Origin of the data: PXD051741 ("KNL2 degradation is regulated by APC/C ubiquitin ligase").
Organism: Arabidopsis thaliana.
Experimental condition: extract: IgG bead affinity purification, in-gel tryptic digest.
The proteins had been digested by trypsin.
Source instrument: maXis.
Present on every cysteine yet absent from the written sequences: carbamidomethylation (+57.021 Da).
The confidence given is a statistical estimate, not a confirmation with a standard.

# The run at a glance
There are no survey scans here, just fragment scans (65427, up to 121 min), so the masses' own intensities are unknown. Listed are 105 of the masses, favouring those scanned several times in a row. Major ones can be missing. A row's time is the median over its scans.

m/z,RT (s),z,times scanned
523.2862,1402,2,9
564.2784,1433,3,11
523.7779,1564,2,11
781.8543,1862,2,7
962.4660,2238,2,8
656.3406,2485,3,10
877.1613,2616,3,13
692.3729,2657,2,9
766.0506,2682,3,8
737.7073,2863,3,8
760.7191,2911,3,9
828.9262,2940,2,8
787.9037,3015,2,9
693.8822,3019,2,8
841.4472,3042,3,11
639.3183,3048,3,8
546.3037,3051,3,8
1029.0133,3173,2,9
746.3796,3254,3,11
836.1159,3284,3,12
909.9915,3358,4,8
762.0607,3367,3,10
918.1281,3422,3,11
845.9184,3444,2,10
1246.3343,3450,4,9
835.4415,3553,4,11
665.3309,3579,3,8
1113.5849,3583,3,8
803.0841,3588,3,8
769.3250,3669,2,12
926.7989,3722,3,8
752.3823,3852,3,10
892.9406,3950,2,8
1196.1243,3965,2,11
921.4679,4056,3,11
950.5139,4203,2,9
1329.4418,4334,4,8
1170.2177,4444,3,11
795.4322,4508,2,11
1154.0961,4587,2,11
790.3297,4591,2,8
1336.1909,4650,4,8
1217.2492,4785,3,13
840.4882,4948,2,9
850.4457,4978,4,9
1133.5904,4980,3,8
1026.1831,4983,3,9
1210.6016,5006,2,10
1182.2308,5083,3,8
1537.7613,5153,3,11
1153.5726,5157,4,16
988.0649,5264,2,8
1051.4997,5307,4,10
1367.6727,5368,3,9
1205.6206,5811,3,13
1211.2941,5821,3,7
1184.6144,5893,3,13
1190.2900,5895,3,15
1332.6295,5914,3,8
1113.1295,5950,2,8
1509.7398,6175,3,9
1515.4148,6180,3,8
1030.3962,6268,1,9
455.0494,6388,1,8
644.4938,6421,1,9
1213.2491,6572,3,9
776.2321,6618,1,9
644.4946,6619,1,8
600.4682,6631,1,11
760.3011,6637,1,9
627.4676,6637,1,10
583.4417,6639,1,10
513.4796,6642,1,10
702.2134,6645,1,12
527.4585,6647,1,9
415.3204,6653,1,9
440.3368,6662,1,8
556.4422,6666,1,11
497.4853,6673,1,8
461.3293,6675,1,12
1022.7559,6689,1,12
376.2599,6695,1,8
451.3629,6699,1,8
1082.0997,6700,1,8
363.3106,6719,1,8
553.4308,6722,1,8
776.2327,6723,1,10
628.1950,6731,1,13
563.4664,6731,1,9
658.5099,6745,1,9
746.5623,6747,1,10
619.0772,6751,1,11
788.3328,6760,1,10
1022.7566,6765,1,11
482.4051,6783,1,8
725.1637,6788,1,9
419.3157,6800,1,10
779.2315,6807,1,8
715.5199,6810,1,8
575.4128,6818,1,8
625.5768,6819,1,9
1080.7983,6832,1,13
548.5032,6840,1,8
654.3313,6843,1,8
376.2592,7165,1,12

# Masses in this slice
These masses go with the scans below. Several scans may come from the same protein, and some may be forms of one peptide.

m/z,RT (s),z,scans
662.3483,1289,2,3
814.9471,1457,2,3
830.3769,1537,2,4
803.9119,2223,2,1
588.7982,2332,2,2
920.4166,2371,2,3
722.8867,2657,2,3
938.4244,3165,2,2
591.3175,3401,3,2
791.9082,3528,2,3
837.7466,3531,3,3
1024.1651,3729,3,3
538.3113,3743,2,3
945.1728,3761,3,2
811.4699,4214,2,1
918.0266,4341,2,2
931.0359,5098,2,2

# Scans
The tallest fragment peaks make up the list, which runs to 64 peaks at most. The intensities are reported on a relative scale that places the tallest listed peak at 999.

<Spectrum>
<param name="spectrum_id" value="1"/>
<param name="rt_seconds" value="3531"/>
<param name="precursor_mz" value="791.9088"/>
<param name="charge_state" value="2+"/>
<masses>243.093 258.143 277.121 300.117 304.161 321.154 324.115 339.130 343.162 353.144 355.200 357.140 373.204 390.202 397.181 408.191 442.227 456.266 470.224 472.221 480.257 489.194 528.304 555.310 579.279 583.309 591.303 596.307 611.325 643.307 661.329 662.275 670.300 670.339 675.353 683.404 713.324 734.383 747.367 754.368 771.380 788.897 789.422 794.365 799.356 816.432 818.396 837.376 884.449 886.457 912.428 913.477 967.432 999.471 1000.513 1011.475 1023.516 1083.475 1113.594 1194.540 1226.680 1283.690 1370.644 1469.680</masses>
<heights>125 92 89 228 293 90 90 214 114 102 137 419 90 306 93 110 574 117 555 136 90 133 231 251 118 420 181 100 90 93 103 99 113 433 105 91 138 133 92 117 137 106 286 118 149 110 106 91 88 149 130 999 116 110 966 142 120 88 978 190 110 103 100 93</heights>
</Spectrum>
Potential peptides:
1. DPSGILSPYTYTLR (confidence 99%)
From: Cinnamyl alcohol dehydrogenase 5 (CAD5, O49482)
Ions assigned:
int. SGI 258.14
b3 300.12
b4-H2O 339.13
int. PSGI 355.20
b4 357.14
a5 442.23
b5 470.22
a6 555.31
b6 583.31
b7 670.34
y13++ 734.38
y6 816.43
y7 913.48
y8 1000.51
y9 1113.59
y10 1226.68
y11 1283.69

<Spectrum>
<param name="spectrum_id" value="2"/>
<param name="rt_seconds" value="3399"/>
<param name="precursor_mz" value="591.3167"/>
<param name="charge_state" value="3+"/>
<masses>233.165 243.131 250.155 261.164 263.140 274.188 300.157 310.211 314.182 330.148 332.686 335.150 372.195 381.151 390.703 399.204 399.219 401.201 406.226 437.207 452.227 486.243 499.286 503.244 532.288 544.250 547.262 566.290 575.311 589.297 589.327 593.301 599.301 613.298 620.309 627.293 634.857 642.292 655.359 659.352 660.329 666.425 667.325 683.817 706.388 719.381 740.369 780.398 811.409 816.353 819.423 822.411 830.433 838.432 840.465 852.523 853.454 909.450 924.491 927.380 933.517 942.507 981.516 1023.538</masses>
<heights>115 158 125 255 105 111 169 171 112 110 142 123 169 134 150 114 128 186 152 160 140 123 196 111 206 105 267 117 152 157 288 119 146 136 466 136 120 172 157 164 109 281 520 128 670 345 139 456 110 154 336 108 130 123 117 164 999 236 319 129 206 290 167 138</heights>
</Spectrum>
Potential peptides: unidentified

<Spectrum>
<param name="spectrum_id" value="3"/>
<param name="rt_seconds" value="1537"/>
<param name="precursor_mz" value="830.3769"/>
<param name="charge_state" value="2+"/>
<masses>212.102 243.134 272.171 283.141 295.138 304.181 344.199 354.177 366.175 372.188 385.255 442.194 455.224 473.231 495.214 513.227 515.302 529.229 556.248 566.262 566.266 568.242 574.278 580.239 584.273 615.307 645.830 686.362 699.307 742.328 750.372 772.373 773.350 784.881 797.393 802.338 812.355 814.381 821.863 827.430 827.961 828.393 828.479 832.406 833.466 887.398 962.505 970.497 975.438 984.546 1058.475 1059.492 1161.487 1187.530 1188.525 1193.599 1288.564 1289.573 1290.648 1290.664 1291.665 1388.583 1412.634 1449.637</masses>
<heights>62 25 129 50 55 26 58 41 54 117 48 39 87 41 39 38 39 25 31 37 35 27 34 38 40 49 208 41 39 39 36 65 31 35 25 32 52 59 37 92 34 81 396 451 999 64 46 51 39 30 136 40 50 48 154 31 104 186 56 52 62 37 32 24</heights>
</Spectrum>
Potential peptides:
1. AASAATEGNDEEELPR (confidence 90%)
From: Carbon catabolite repressor protein 4 homolog 1 (CCR4-1, Q8W0Z9)
Ions assigned:
b3-H2O 212.10
y2 272.17
b4-H2O 283.14
b5-H2O 354.18
b5 372.19
y3 385.26
b6-H2O 455.22
b6 473.23
b7-H2O 584.27
y6 772.37
b9 773.35
prec-NH3++ 821.86
y7 887.40
y9 1058.48
y10 1187.53
y11 1288.56
b14 1388.58
y13-H2O 1412.63

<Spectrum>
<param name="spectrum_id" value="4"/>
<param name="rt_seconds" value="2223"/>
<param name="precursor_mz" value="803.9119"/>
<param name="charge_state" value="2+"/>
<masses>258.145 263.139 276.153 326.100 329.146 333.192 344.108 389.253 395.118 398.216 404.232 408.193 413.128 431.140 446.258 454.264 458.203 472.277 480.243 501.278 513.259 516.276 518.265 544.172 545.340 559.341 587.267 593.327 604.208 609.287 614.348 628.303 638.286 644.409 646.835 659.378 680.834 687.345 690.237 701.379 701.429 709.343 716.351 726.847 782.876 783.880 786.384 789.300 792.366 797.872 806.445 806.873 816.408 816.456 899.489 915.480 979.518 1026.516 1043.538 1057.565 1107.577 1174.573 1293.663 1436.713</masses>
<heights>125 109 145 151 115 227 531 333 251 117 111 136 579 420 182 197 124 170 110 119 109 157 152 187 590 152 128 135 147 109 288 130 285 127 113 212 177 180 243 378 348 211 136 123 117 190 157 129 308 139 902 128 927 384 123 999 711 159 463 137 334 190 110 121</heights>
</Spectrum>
Potential peptides:
1. AVGSGQQYDGVGVLTR (confidence 99%)
From: Phospholipase A I (PLA1, F4HX15)
Ions assigned:
int. DGVG 329.15
y3 389.25
y5 545.34
b7 628.30
y6 644.41
y12++ 646.84
y7 701.43
y8 816.46
y9 979.52
y10 1107.58
y14 1436.71

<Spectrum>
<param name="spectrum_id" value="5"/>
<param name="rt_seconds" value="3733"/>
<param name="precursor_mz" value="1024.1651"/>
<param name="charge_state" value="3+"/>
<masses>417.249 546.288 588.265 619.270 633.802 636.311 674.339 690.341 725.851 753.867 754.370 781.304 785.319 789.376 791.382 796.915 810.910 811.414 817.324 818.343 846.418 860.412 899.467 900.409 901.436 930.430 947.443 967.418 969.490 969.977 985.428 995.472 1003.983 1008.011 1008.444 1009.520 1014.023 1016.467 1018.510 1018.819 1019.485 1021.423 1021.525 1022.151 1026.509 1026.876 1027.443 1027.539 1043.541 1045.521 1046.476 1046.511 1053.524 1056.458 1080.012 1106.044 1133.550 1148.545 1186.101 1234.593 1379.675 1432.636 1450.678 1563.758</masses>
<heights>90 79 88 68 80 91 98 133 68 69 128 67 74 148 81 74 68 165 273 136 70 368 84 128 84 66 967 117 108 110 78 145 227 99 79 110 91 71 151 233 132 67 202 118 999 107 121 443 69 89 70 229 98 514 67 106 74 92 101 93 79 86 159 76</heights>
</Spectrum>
Potential peptides:
1. TVSNDANDPAAPLIQISETSVSADQEELR (confidence 99%)
From: AP-3 complex subunit beta (PAT2, F4IWW1)
Ions assigned:
y3 417.25
y4 546.29
b6 588.27
y5 674.34
y13++ 725.85
y6 789.38
b8 817.32
y15++ 846.42
y7 860.41
y8-NH3 930.43
y8 947.44
b10-H2O 967.42
b10 985.43
y18++ 1008.01
y19++ 1043.54
y9 1046.51
b11 1056.46
y10 1133.55
y11 1234.59
b14 1379.68
y13-H2O 1432.64
y13 1450.68
y14 1563.76

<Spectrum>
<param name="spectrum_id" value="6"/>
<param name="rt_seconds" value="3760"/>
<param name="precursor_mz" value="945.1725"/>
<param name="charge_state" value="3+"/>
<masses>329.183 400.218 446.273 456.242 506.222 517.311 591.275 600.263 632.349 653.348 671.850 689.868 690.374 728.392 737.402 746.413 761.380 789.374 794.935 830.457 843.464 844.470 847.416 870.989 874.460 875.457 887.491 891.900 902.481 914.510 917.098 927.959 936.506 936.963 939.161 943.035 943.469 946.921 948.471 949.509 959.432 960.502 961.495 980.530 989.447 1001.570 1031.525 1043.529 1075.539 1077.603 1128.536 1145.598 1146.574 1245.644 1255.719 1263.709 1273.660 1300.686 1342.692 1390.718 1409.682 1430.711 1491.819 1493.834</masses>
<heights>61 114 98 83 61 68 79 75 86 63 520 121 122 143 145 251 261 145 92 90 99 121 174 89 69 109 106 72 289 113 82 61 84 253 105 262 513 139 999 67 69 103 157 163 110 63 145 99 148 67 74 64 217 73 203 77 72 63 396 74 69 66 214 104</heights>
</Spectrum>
Potential peptides:
1. VLSNSNLHLVSVDLPVANSLEDATGLR (confidence 99%)
From: AP-3 complex subunit beta (PAT2, F4IWW1)
Ions assigned:
y4 446.27
y5 517.31
b12++ 632.35
y13++ 671.85
b13++ 689.87
b13++ isotope 690.37
b7 728.39
b14-H2O++ 737.40
b14++ 746.41
y7 761.38
b15++ 794.94
b16++ 844.47
b17-H2O++ 870.99
y8 874.46
prec-H2O+++ 939.16
y9 961.50
b19++ 980.53
y10 1075.54
b10 1077.60
y11 1146.57
y12 1245.64
b12 1263.71
b25++ 1273.66
y13 1342.69
b14 1491.82

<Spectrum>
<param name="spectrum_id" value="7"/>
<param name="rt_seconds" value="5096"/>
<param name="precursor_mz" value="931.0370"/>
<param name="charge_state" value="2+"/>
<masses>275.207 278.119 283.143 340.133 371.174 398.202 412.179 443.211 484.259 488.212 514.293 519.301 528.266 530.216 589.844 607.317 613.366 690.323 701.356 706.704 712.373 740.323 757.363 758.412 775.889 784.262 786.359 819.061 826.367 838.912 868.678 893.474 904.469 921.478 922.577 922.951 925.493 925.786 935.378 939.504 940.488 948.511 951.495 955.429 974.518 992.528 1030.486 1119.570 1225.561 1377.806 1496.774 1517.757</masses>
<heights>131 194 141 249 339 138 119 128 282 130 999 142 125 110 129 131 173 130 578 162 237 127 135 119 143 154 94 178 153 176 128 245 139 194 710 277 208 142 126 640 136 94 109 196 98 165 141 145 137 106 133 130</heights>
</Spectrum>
Potential peptides:
1. (+26.02)-VNMILDNLPLVVPIER (confidence 40%)
From: Transmembrane 9 superfamily member 9 (TMN9, Q9C5N2) (or a close relative), if the peptide is right
Ions assigned:
b3 371.17
b4 484.26
y4 514.29
y5 613.37
b6 712.37
b8-H2O 921.48
y8 922.58
b8 939.50
y12 1377.81

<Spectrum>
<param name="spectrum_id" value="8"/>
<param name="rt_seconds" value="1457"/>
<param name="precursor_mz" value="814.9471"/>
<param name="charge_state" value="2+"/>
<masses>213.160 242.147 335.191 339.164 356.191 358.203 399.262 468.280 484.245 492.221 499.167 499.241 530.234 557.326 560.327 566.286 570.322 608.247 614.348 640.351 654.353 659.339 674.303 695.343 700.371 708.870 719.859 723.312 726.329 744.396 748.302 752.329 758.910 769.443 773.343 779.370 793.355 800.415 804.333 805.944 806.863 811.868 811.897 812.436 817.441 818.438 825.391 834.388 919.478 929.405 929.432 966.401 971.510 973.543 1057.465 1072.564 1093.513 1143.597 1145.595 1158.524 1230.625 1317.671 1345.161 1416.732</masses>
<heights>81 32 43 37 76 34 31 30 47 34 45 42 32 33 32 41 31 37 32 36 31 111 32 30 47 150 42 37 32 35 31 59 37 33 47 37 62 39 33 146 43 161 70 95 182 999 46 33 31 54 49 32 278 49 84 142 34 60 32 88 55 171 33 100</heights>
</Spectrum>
Potential peptides:
1. LVVSSATPQEVENKK (confidence 90%)
From: Transmembrane 9 superfamily member 9 (TMN9, Q9C5N2)
Ions assigned:
b2 213.16
b4 399.26
b5-H2O 468.28
b6 557.33
y12++ 659.34
y13++ 708.87
prec-H2O++ 805.94
y8 971.51
y9 1072.56
y10 1143.60
y11 1230.63
y12 1317.67
y13 1416.73

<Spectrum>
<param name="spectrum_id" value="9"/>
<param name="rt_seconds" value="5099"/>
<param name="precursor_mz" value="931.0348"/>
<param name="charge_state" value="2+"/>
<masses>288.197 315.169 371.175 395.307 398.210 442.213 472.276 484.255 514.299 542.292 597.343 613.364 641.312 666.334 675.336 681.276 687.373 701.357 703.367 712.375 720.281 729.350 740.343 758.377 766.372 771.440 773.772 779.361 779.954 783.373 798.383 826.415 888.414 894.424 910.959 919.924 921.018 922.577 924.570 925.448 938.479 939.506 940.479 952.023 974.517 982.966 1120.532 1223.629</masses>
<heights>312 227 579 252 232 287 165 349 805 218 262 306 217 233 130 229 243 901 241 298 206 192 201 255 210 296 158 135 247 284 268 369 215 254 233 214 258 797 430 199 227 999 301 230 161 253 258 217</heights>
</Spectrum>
Potential peptides:
1. (+26.02)-VNMILDNLPLVVPIER (confidence 90%)
From: Transmembrane 9 superfamily member 9 (TMN9, Q9C5N2) (or a close relative)
Ions assigned:
b3 371.18
b4 484.26
y4 514.30
b5 597.34
y5 613.36
b6 712.38
b7 826.42
y8 922.58
b8 939.51

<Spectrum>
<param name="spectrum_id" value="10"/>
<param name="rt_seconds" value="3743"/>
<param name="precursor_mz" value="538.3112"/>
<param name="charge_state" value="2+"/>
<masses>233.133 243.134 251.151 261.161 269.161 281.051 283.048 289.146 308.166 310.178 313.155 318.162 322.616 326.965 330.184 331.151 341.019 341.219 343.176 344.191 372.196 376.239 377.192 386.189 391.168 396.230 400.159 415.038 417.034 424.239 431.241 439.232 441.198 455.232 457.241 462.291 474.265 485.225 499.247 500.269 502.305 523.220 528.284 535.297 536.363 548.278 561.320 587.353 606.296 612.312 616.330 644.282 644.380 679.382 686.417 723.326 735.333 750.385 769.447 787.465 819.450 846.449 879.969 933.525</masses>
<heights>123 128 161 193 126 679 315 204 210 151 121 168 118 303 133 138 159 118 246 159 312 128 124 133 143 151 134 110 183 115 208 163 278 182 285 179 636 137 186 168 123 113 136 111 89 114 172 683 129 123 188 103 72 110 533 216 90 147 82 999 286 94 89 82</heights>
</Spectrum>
Potential peptides: none found

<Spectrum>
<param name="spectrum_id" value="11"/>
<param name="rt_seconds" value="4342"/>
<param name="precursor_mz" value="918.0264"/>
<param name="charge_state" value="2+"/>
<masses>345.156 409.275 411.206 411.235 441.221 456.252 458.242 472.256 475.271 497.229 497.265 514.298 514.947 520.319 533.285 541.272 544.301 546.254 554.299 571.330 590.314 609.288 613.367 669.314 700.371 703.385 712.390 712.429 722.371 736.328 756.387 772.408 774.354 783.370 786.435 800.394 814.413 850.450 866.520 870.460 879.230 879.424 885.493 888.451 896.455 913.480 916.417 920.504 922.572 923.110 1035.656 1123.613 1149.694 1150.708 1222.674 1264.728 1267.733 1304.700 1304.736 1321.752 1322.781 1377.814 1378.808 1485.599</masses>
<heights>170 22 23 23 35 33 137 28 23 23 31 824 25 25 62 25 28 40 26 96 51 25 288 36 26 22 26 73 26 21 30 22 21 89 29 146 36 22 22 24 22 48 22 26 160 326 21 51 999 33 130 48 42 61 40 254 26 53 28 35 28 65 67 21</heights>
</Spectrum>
Compared with scan 9, the neutral mass is about 26.02 Da lighter. Recurring here: that scan's y4, y5 and y8. Moved by the same mass: scan 9's b3 to 345.16, b4 to 458.24, b5 to 571.33, b7 to 800.39, b8 to 913.48.
Potential peptides:
1. VNMILDNLPLVVPIER (confidence 99%)
From: Transmembrane 9 superfamily member 9 (TMN9, Q9C5N2) (or a close relative)
Ions assigned:
b3 345.16
b4-NH3 441.22
b4 458.24
int. NMIL 472.26
y4-NH3 497.27
y4 514.30
b5-NH3 554.30
b5 571.33
y5 613.37
y6 712.43
b7-NH3 783.37
b7 800.39
b8-NH3 896.46
b8 913.48
y8 922.57
y9 1035.66
b10 1123.61
y10 1149.69
b11 1222.67
y11 1264.73
b12-NH3 1304.74
b12 1321.75
y12 1377.81
y12 isotope 1378.81

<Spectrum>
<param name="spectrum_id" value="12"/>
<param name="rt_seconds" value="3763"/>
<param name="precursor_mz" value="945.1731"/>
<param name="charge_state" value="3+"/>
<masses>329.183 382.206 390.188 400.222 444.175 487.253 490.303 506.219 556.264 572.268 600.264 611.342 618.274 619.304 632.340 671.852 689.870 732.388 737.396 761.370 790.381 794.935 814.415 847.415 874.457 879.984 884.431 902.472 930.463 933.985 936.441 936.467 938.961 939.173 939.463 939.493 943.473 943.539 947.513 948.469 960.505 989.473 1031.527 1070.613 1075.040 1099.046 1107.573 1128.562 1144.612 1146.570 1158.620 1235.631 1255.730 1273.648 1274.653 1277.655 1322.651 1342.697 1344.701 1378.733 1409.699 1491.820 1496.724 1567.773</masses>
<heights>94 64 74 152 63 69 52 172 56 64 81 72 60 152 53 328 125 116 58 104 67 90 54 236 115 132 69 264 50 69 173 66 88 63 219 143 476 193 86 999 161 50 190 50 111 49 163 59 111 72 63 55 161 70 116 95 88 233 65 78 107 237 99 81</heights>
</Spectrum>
Same precursor as scan 6 and at about the same time. Recurring here: that scan's b14, b15++, b25++, y7, y8, y11, y13 and y13++.
Potential peptides:
1. VLSNSNLHLVSVDLPVANSLEDATGLR (confidence 90%)
From: AP-3 complex subunit beta (PAT2, F4IWW1)
Ions assigned:
int. PVAN 382.21
y6 632.34
y13++ 671.85
b13++ 689.87
b14-H2O++ 737.40
y7 761.37
b15++ 794.94
y8 874.46
b17++ 879.98
prec-H2O+++ 939.17
prec-NH3+++ 939.49
y9-H2O 943.47
y11-H2O 1128.56
y11 1146.57
y22-NH3++ 1158.62
b25++ 1273.65
y13 1342.70
b13 1378.73
b14 1491.82

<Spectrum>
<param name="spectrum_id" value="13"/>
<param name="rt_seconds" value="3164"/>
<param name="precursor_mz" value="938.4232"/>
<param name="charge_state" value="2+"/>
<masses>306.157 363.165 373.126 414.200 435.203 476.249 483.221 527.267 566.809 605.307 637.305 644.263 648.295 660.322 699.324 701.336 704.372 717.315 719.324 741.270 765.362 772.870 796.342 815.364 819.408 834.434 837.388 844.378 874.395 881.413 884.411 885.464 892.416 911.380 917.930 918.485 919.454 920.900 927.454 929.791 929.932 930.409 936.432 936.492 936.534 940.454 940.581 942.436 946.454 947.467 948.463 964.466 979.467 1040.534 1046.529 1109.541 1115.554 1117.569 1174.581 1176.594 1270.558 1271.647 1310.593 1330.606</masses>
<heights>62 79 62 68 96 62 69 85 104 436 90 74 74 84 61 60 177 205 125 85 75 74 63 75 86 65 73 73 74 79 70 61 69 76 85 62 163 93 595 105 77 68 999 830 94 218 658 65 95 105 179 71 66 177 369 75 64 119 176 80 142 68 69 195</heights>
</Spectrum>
Potential peptides:
1. GIGDDDEGGLENVGLEMR (confidence 45%)
2. GIGDDDEGGIENVGLEMR (confidence 45%)
Mass alone cannot separate the I and L versions.
From: Phospholipase A I (PLA1, F4HX15)
Ions assigned under the best match:
y2 306.16
y3 435.20
y5 605.31
y6 704.37
b8-H2O 741.27
y16-H2O++ 844.38
b10-H2O 911.38
y8 947.47
y10 1117.57
y11 1174.58

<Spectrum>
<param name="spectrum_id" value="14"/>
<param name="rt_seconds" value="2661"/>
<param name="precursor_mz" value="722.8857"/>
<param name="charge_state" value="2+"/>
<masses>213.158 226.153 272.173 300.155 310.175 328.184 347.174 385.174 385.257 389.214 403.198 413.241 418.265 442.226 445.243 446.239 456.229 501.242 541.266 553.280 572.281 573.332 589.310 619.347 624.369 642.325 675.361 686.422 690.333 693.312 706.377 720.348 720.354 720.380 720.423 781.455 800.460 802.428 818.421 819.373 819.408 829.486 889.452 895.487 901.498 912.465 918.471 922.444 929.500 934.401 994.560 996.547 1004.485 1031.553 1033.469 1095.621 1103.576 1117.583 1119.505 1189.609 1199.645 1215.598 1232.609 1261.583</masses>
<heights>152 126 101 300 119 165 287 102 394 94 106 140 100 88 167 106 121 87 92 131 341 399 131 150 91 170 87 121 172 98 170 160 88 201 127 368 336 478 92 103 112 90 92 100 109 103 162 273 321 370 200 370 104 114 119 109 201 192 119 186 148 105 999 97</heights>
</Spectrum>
Potential peptides:
1. IVDSTENLGEVLR (confidence 99%)
From: Transmembrane 9 superfamily member 9 (TMN9, Q9C5N2) (or a close relative)
Ions assigned:
b2 213.16
int. LGE 300.16
b3-H2O 310.18
b3 328.18
y5 573.33
y6 686.42
y7 800.46
y8-NH3 912.47
y8 929.50
y10 1117.58
y11-NH3 1215.60
y11 1232.61

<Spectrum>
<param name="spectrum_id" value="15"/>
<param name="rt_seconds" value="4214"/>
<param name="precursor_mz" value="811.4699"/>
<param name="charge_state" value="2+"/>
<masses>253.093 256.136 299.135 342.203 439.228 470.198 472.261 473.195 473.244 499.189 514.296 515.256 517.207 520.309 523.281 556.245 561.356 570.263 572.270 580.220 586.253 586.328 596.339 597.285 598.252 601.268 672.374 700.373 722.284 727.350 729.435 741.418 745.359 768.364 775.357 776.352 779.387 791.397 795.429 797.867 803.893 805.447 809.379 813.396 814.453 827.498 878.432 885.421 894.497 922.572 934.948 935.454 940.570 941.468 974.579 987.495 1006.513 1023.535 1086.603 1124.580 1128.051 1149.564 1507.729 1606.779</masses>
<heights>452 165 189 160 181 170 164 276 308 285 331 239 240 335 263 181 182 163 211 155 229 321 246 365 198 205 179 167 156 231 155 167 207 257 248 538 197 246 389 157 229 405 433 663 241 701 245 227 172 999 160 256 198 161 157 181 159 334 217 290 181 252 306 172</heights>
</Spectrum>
Potential peptides:
1. MILDNLPLVVPIER (confidence 40%)
From: Transmembrane 9 superfamily member 9 (TMN9, Q9C5N2) (or a close relative), if the peptide is right
Ions assigned:
b4 473.24
y4 514.30
b5-NH3 570.26
y5-NH3 596.34
a6 672.37
b6 700.37
y8 922.57

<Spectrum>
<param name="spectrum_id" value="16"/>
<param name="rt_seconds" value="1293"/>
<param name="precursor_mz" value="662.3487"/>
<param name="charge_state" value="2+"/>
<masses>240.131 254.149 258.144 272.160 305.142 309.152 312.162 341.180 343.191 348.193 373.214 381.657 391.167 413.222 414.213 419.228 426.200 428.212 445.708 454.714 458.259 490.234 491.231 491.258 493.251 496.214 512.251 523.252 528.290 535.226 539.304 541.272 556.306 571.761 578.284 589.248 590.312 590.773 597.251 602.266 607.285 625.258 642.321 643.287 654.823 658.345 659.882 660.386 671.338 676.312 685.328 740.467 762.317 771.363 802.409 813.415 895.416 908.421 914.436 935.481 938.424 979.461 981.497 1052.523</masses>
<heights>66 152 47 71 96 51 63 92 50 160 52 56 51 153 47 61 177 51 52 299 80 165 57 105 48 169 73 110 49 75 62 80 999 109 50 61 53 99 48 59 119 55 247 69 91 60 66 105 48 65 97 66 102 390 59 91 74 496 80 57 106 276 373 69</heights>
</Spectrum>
Potential peptides:
1. ATVAPAAADPPSQK (confidence 80%)
From: Similarity to unknown protein (Q9LU52), if the peptide is right
Ions assigned:
b3-H2O 254.15
y2-NH3 258.14
b3 272.16
int. PAAAD 426.20
y10++ 491.26
int. PAAADP 523.25
y5 556.31
y6 671.34
y8 813.42
y10 981.50
y11 1052.52

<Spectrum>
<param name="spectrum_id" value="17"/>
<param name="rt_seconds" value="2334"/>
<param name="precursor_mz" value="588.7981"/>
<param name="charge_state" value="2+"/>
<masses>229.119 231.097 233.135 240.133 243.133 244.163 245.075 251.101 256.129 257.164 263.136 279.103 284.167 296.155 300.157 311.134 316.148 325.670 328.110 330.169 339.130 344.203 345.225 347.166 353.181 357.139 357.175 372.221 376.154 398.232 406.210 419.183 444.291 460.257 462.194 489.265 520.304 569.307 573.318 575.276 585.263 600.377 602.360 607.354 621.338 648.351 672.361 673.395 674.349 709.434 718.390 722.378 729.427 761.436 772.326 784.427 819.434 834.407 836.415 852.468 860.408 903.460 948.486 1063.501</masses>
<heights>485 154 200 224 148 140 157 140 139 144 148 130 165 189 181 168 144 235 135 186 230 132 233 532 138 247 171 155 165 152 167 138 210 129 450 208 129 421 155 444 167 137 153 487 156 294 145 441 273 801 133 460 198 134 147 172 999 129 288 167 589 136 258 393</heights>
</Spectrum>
Potential peptides:
1. IDEPDYVGIR (confidence 99%)
From: Similarity to unknown protein (Q9LU52)
Ions assigned:
b2 229.12
a3 330.17
y3 345.23
y6-NH3++ 353.18
y4 444.29
y5 607.35
y6 722.38
y7 819.43
y8 948.49
y9 1063.50

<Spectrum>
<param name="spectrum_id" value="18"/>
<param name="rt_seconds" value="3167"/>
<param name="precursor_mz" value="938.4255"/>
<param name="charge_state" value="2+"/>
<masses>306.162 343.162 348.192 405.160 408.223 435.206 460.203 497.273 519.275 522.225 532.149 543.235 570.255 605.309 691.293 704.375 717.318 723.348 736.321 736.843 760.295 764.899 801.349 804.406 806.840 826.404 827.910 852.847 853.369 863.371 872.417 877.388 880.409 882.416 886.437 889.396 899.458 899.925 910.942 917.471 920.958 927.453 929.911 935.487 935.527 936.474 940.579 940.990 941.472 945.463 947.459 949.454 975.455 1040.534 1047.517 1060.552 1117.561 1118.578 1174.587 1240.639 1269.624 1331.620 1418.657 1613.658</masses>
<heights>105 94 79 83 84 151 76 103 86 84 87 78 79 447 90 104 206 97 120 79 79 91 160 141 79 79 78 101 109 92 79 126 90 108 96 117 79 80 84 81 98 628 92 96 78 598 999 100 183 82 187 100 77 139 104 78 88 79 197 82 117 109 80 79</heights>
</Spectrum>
Potential peptides:
1. GIGDDDEGGLENVGLEMR (confidence 50%)
2. GIGDDDEGGIENVGLEMR (confidence 50%)
Mass alone cannot separate the I and L versions.
From: Phospholipase A I (PLA1, F4HX15)
Ions assigned under the best match:
y2 306.16
b4 343.16
y3 435.21
y5 605.31
y6 704.38
y16++ 853.37
prec-NH3++ 929.91
y8 947.46
y9 1060.55
y10 1117.56
y11 1174.59
y13 1418.66

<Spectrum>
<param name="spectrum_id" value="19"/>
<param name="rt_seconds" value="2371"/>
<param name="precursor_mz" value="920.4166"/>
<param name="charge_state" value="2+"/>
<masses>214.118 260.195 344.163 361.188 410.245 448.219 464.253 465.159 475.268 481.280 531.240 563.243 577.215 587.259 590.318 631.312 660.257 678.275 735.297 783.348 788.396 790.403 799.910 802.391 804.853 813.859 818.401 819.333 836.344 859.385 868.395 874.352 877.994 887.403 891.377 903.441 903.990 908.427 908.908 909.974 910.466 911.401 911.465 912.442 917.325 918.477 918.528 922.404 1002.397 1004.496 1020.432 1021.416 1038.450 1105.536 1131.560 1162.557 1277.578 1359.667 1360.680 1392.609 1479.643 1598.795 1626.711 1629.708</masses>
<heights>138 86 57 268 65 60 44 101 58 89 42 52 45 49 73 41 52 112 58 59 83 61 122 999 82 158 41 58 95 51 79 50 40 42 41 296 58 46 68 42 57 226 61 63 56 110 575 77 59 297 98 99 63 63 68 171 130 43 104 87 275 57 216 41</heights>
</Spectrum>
Potential peptides:
1. NVFSDDGTTTPDNTDLK (confidence 99%)
From: Similarity to unknown protein (Q9LU52)
Ions assigned:
b2 214.12
y2 260.20
b3-NH3 344.16
b3 361.19
b4 448.22
int. FSDD 465.16
b5 563.24
y5 590.32
b6-H2O 660.26
b6 678.28
b7 735.30
y7 802.39
y15-H2O++ 804.85
y15++ 813.86
b8 836.34
y8 903.44
prec-H2O++ 911.40
y9 1004.50
b10-H2O 1020.43
b10-NH3 1021.42
b10 1038.45
y10 1105.54
y11 1162.56
y12 1277.58
y13 1392.61
y14 1479.64
y15 1626.71

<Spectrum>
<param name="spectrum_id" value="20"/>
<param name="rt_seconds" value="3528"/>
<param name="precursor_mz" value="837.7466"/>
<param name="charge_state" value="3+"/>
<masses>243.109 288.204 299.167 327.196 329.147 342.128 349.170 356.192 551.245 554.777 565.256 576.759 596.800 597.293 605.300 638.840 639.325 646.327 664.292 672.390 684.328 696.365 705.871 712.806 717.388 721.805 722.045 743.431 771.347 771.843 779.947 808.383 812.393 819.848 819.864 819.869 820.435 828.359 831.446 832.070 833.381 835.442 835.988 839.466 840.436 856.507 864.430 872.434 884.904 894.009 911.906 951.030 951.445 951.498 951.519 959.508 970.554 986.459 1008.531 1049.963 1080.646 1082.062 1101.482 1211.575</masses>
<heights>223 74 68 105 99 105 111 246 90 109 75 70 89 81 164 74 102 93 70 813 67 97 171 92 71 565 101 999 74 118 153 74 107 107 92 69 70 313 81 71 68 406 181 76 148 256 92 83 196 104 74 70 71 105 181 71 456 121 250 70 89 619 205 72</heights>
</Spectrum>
Potential peptides:
1. IGTDAHLYDDPEDVNIAPLLDSK (confidence 90%)
From: AP-3 complex subunit beta (PAT2, F4IWW1)
Ions assigned:
int. DVN 329.15
int. DPE 342.13
y3 349.17
b10++ 551.25
b12++ 664.29
y6 672.39
y13++ 705.87
b13-H2O++ 712.81
b13++ 721.81
y7 743.43
b14++ 771.35
b14++ isotope 771.84
y15-NH3++ 812.39
b15-NH3++ 819.85
b15++ 828.36
prec-NH3+++ 832.07
y8 856.51
b16++ 884.90
b17-NH3++ 911.91
y9 970.55
b9 986.46
b10 1101.48

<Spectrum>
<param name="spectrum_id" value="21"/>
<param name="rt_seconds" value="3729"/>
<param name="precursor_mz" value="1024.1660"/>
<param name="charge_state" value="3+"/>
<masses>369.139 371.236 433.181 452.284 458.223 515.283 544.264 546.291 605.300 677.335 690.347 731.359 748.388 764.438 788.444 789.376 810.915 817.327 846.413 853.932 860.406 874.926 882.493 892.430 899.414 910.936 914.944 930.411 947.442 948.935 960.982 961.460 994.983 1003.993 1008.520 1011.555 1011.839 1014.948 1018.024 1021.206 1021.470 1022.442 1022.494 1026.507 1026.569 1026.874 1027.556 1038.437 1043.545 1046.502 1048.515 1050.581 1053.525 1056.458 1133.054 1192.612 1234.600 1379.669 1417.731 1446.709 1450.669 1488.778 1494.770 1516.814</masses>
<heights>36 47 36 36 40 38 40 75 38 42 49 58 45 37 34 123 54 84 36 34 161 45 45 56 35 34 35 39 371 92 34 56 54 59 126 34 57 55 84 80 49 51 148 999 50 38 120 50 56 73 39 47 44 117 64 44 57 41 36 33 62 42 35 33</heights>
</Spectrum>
Same precursor as scan 5 and at about the same time. Recurring here: that scan's y6, y7, y8, y9, y11, y13, y15++ and y19++.
Potential peptides:
1. TVSNDANDPAAPLIQISETSVSADQEELR (confidence 90%)
From: AP-3 complex subunit beta (PAT2, F4IWW1)
Ions assigned:
int. PLIQ 452.28
int. QISE 458.22
y4 546.29
y6 789.38
b8 817.33
y15++ 846.41
y7 860.41
y8-NH3 930.41
y8 947.44
b11-H2O 1038.44
y19++ 1043.55
y9 1046.50
b11 1056.46
y11 1234.60
b14 1379.67
y13 1450.67

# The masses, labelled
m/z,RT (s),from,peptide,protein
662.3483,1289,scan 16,ATVAPAAADPPSQK (uncertain),"Similarity to unknown protein (Q9LU52), if the peptide is right"
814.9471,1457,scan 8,LVVSSATPQEVENKK,TMN9
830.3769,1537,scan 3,AASAATEGNDEEELPR,CCR4-1
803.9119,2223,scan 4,AVGSGQQYDGVGVLTR,PLA1
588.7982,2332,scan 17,IDEPDYVGIR,Similarity to unknown protein (Q9LU52)
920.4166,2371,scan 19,NVFSDDGTTTPDNTDLK,Similarity to unknown protein (Q9LU52)
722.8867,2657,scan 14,IVDSTENLGEVLR,TMN9 (or a close relative)
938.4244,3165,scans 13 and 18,GIGDDDEGGLENVGLEMR (I or L uncertain),PLA1
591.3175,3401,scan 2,unknown,-
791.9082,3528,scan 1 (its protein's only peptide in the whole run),DPSGILSPYTYTLR,CAD5 (rests on one peptide)
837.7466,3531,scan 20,IGTDAHLYDDPEDVNIAPLLDSK,PAT2
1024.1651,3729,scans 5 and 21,TVSNDANDPAAPLIQISETSVSADQEELR,PAT2
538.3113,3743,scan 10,unknown,-
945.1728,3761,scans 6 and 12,VLSNSNLHLVSVDLPVANSLEDATGLR,PAT2
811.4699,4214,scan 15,MILDNLPLVVPIER (only a guess),"TMN9 (or a close relative), if the peptide is right"
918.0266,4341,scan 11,VNMILDNLPLVVPIER,TMN9 (or a close relative)
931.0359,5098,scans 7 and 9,(+26.02)-VNMILDNLPLVVPIER,TMN9 (or a close relative)

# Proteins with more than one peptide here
- Scans 4, 13 and 18: 2 peptides of Phospholipase A I (PLA1, F4HX15). These scans cover residues 58-75 and 91-106 of its 1309 residues.
- Scans 5, 6, 12, 20 and 21: 3 peptides of AP-3 complex subunit beta (PAT2, F4IWW1). These scans cover residues 22-44, 766-794 and 1028-1054 of its 1115 residues.
- Scans 8, 9, 11 and 14: 3 peptides of Transmembrane 9 superfamily member 9 (TMN9, Q9C5N2). These scans cover residues 73-85, 130-145 and 234-248 of its 644 residues. 2 of the peptides could also come from a close relative. Scans 7 and 15 may belong here too.
- Scans 17 and 19: 2 peptides of Similarity to unknown protein (Q9LU52). These scans cover residues 115-124 and 261-277 of its 391 residues. Scan 16 may belong here too.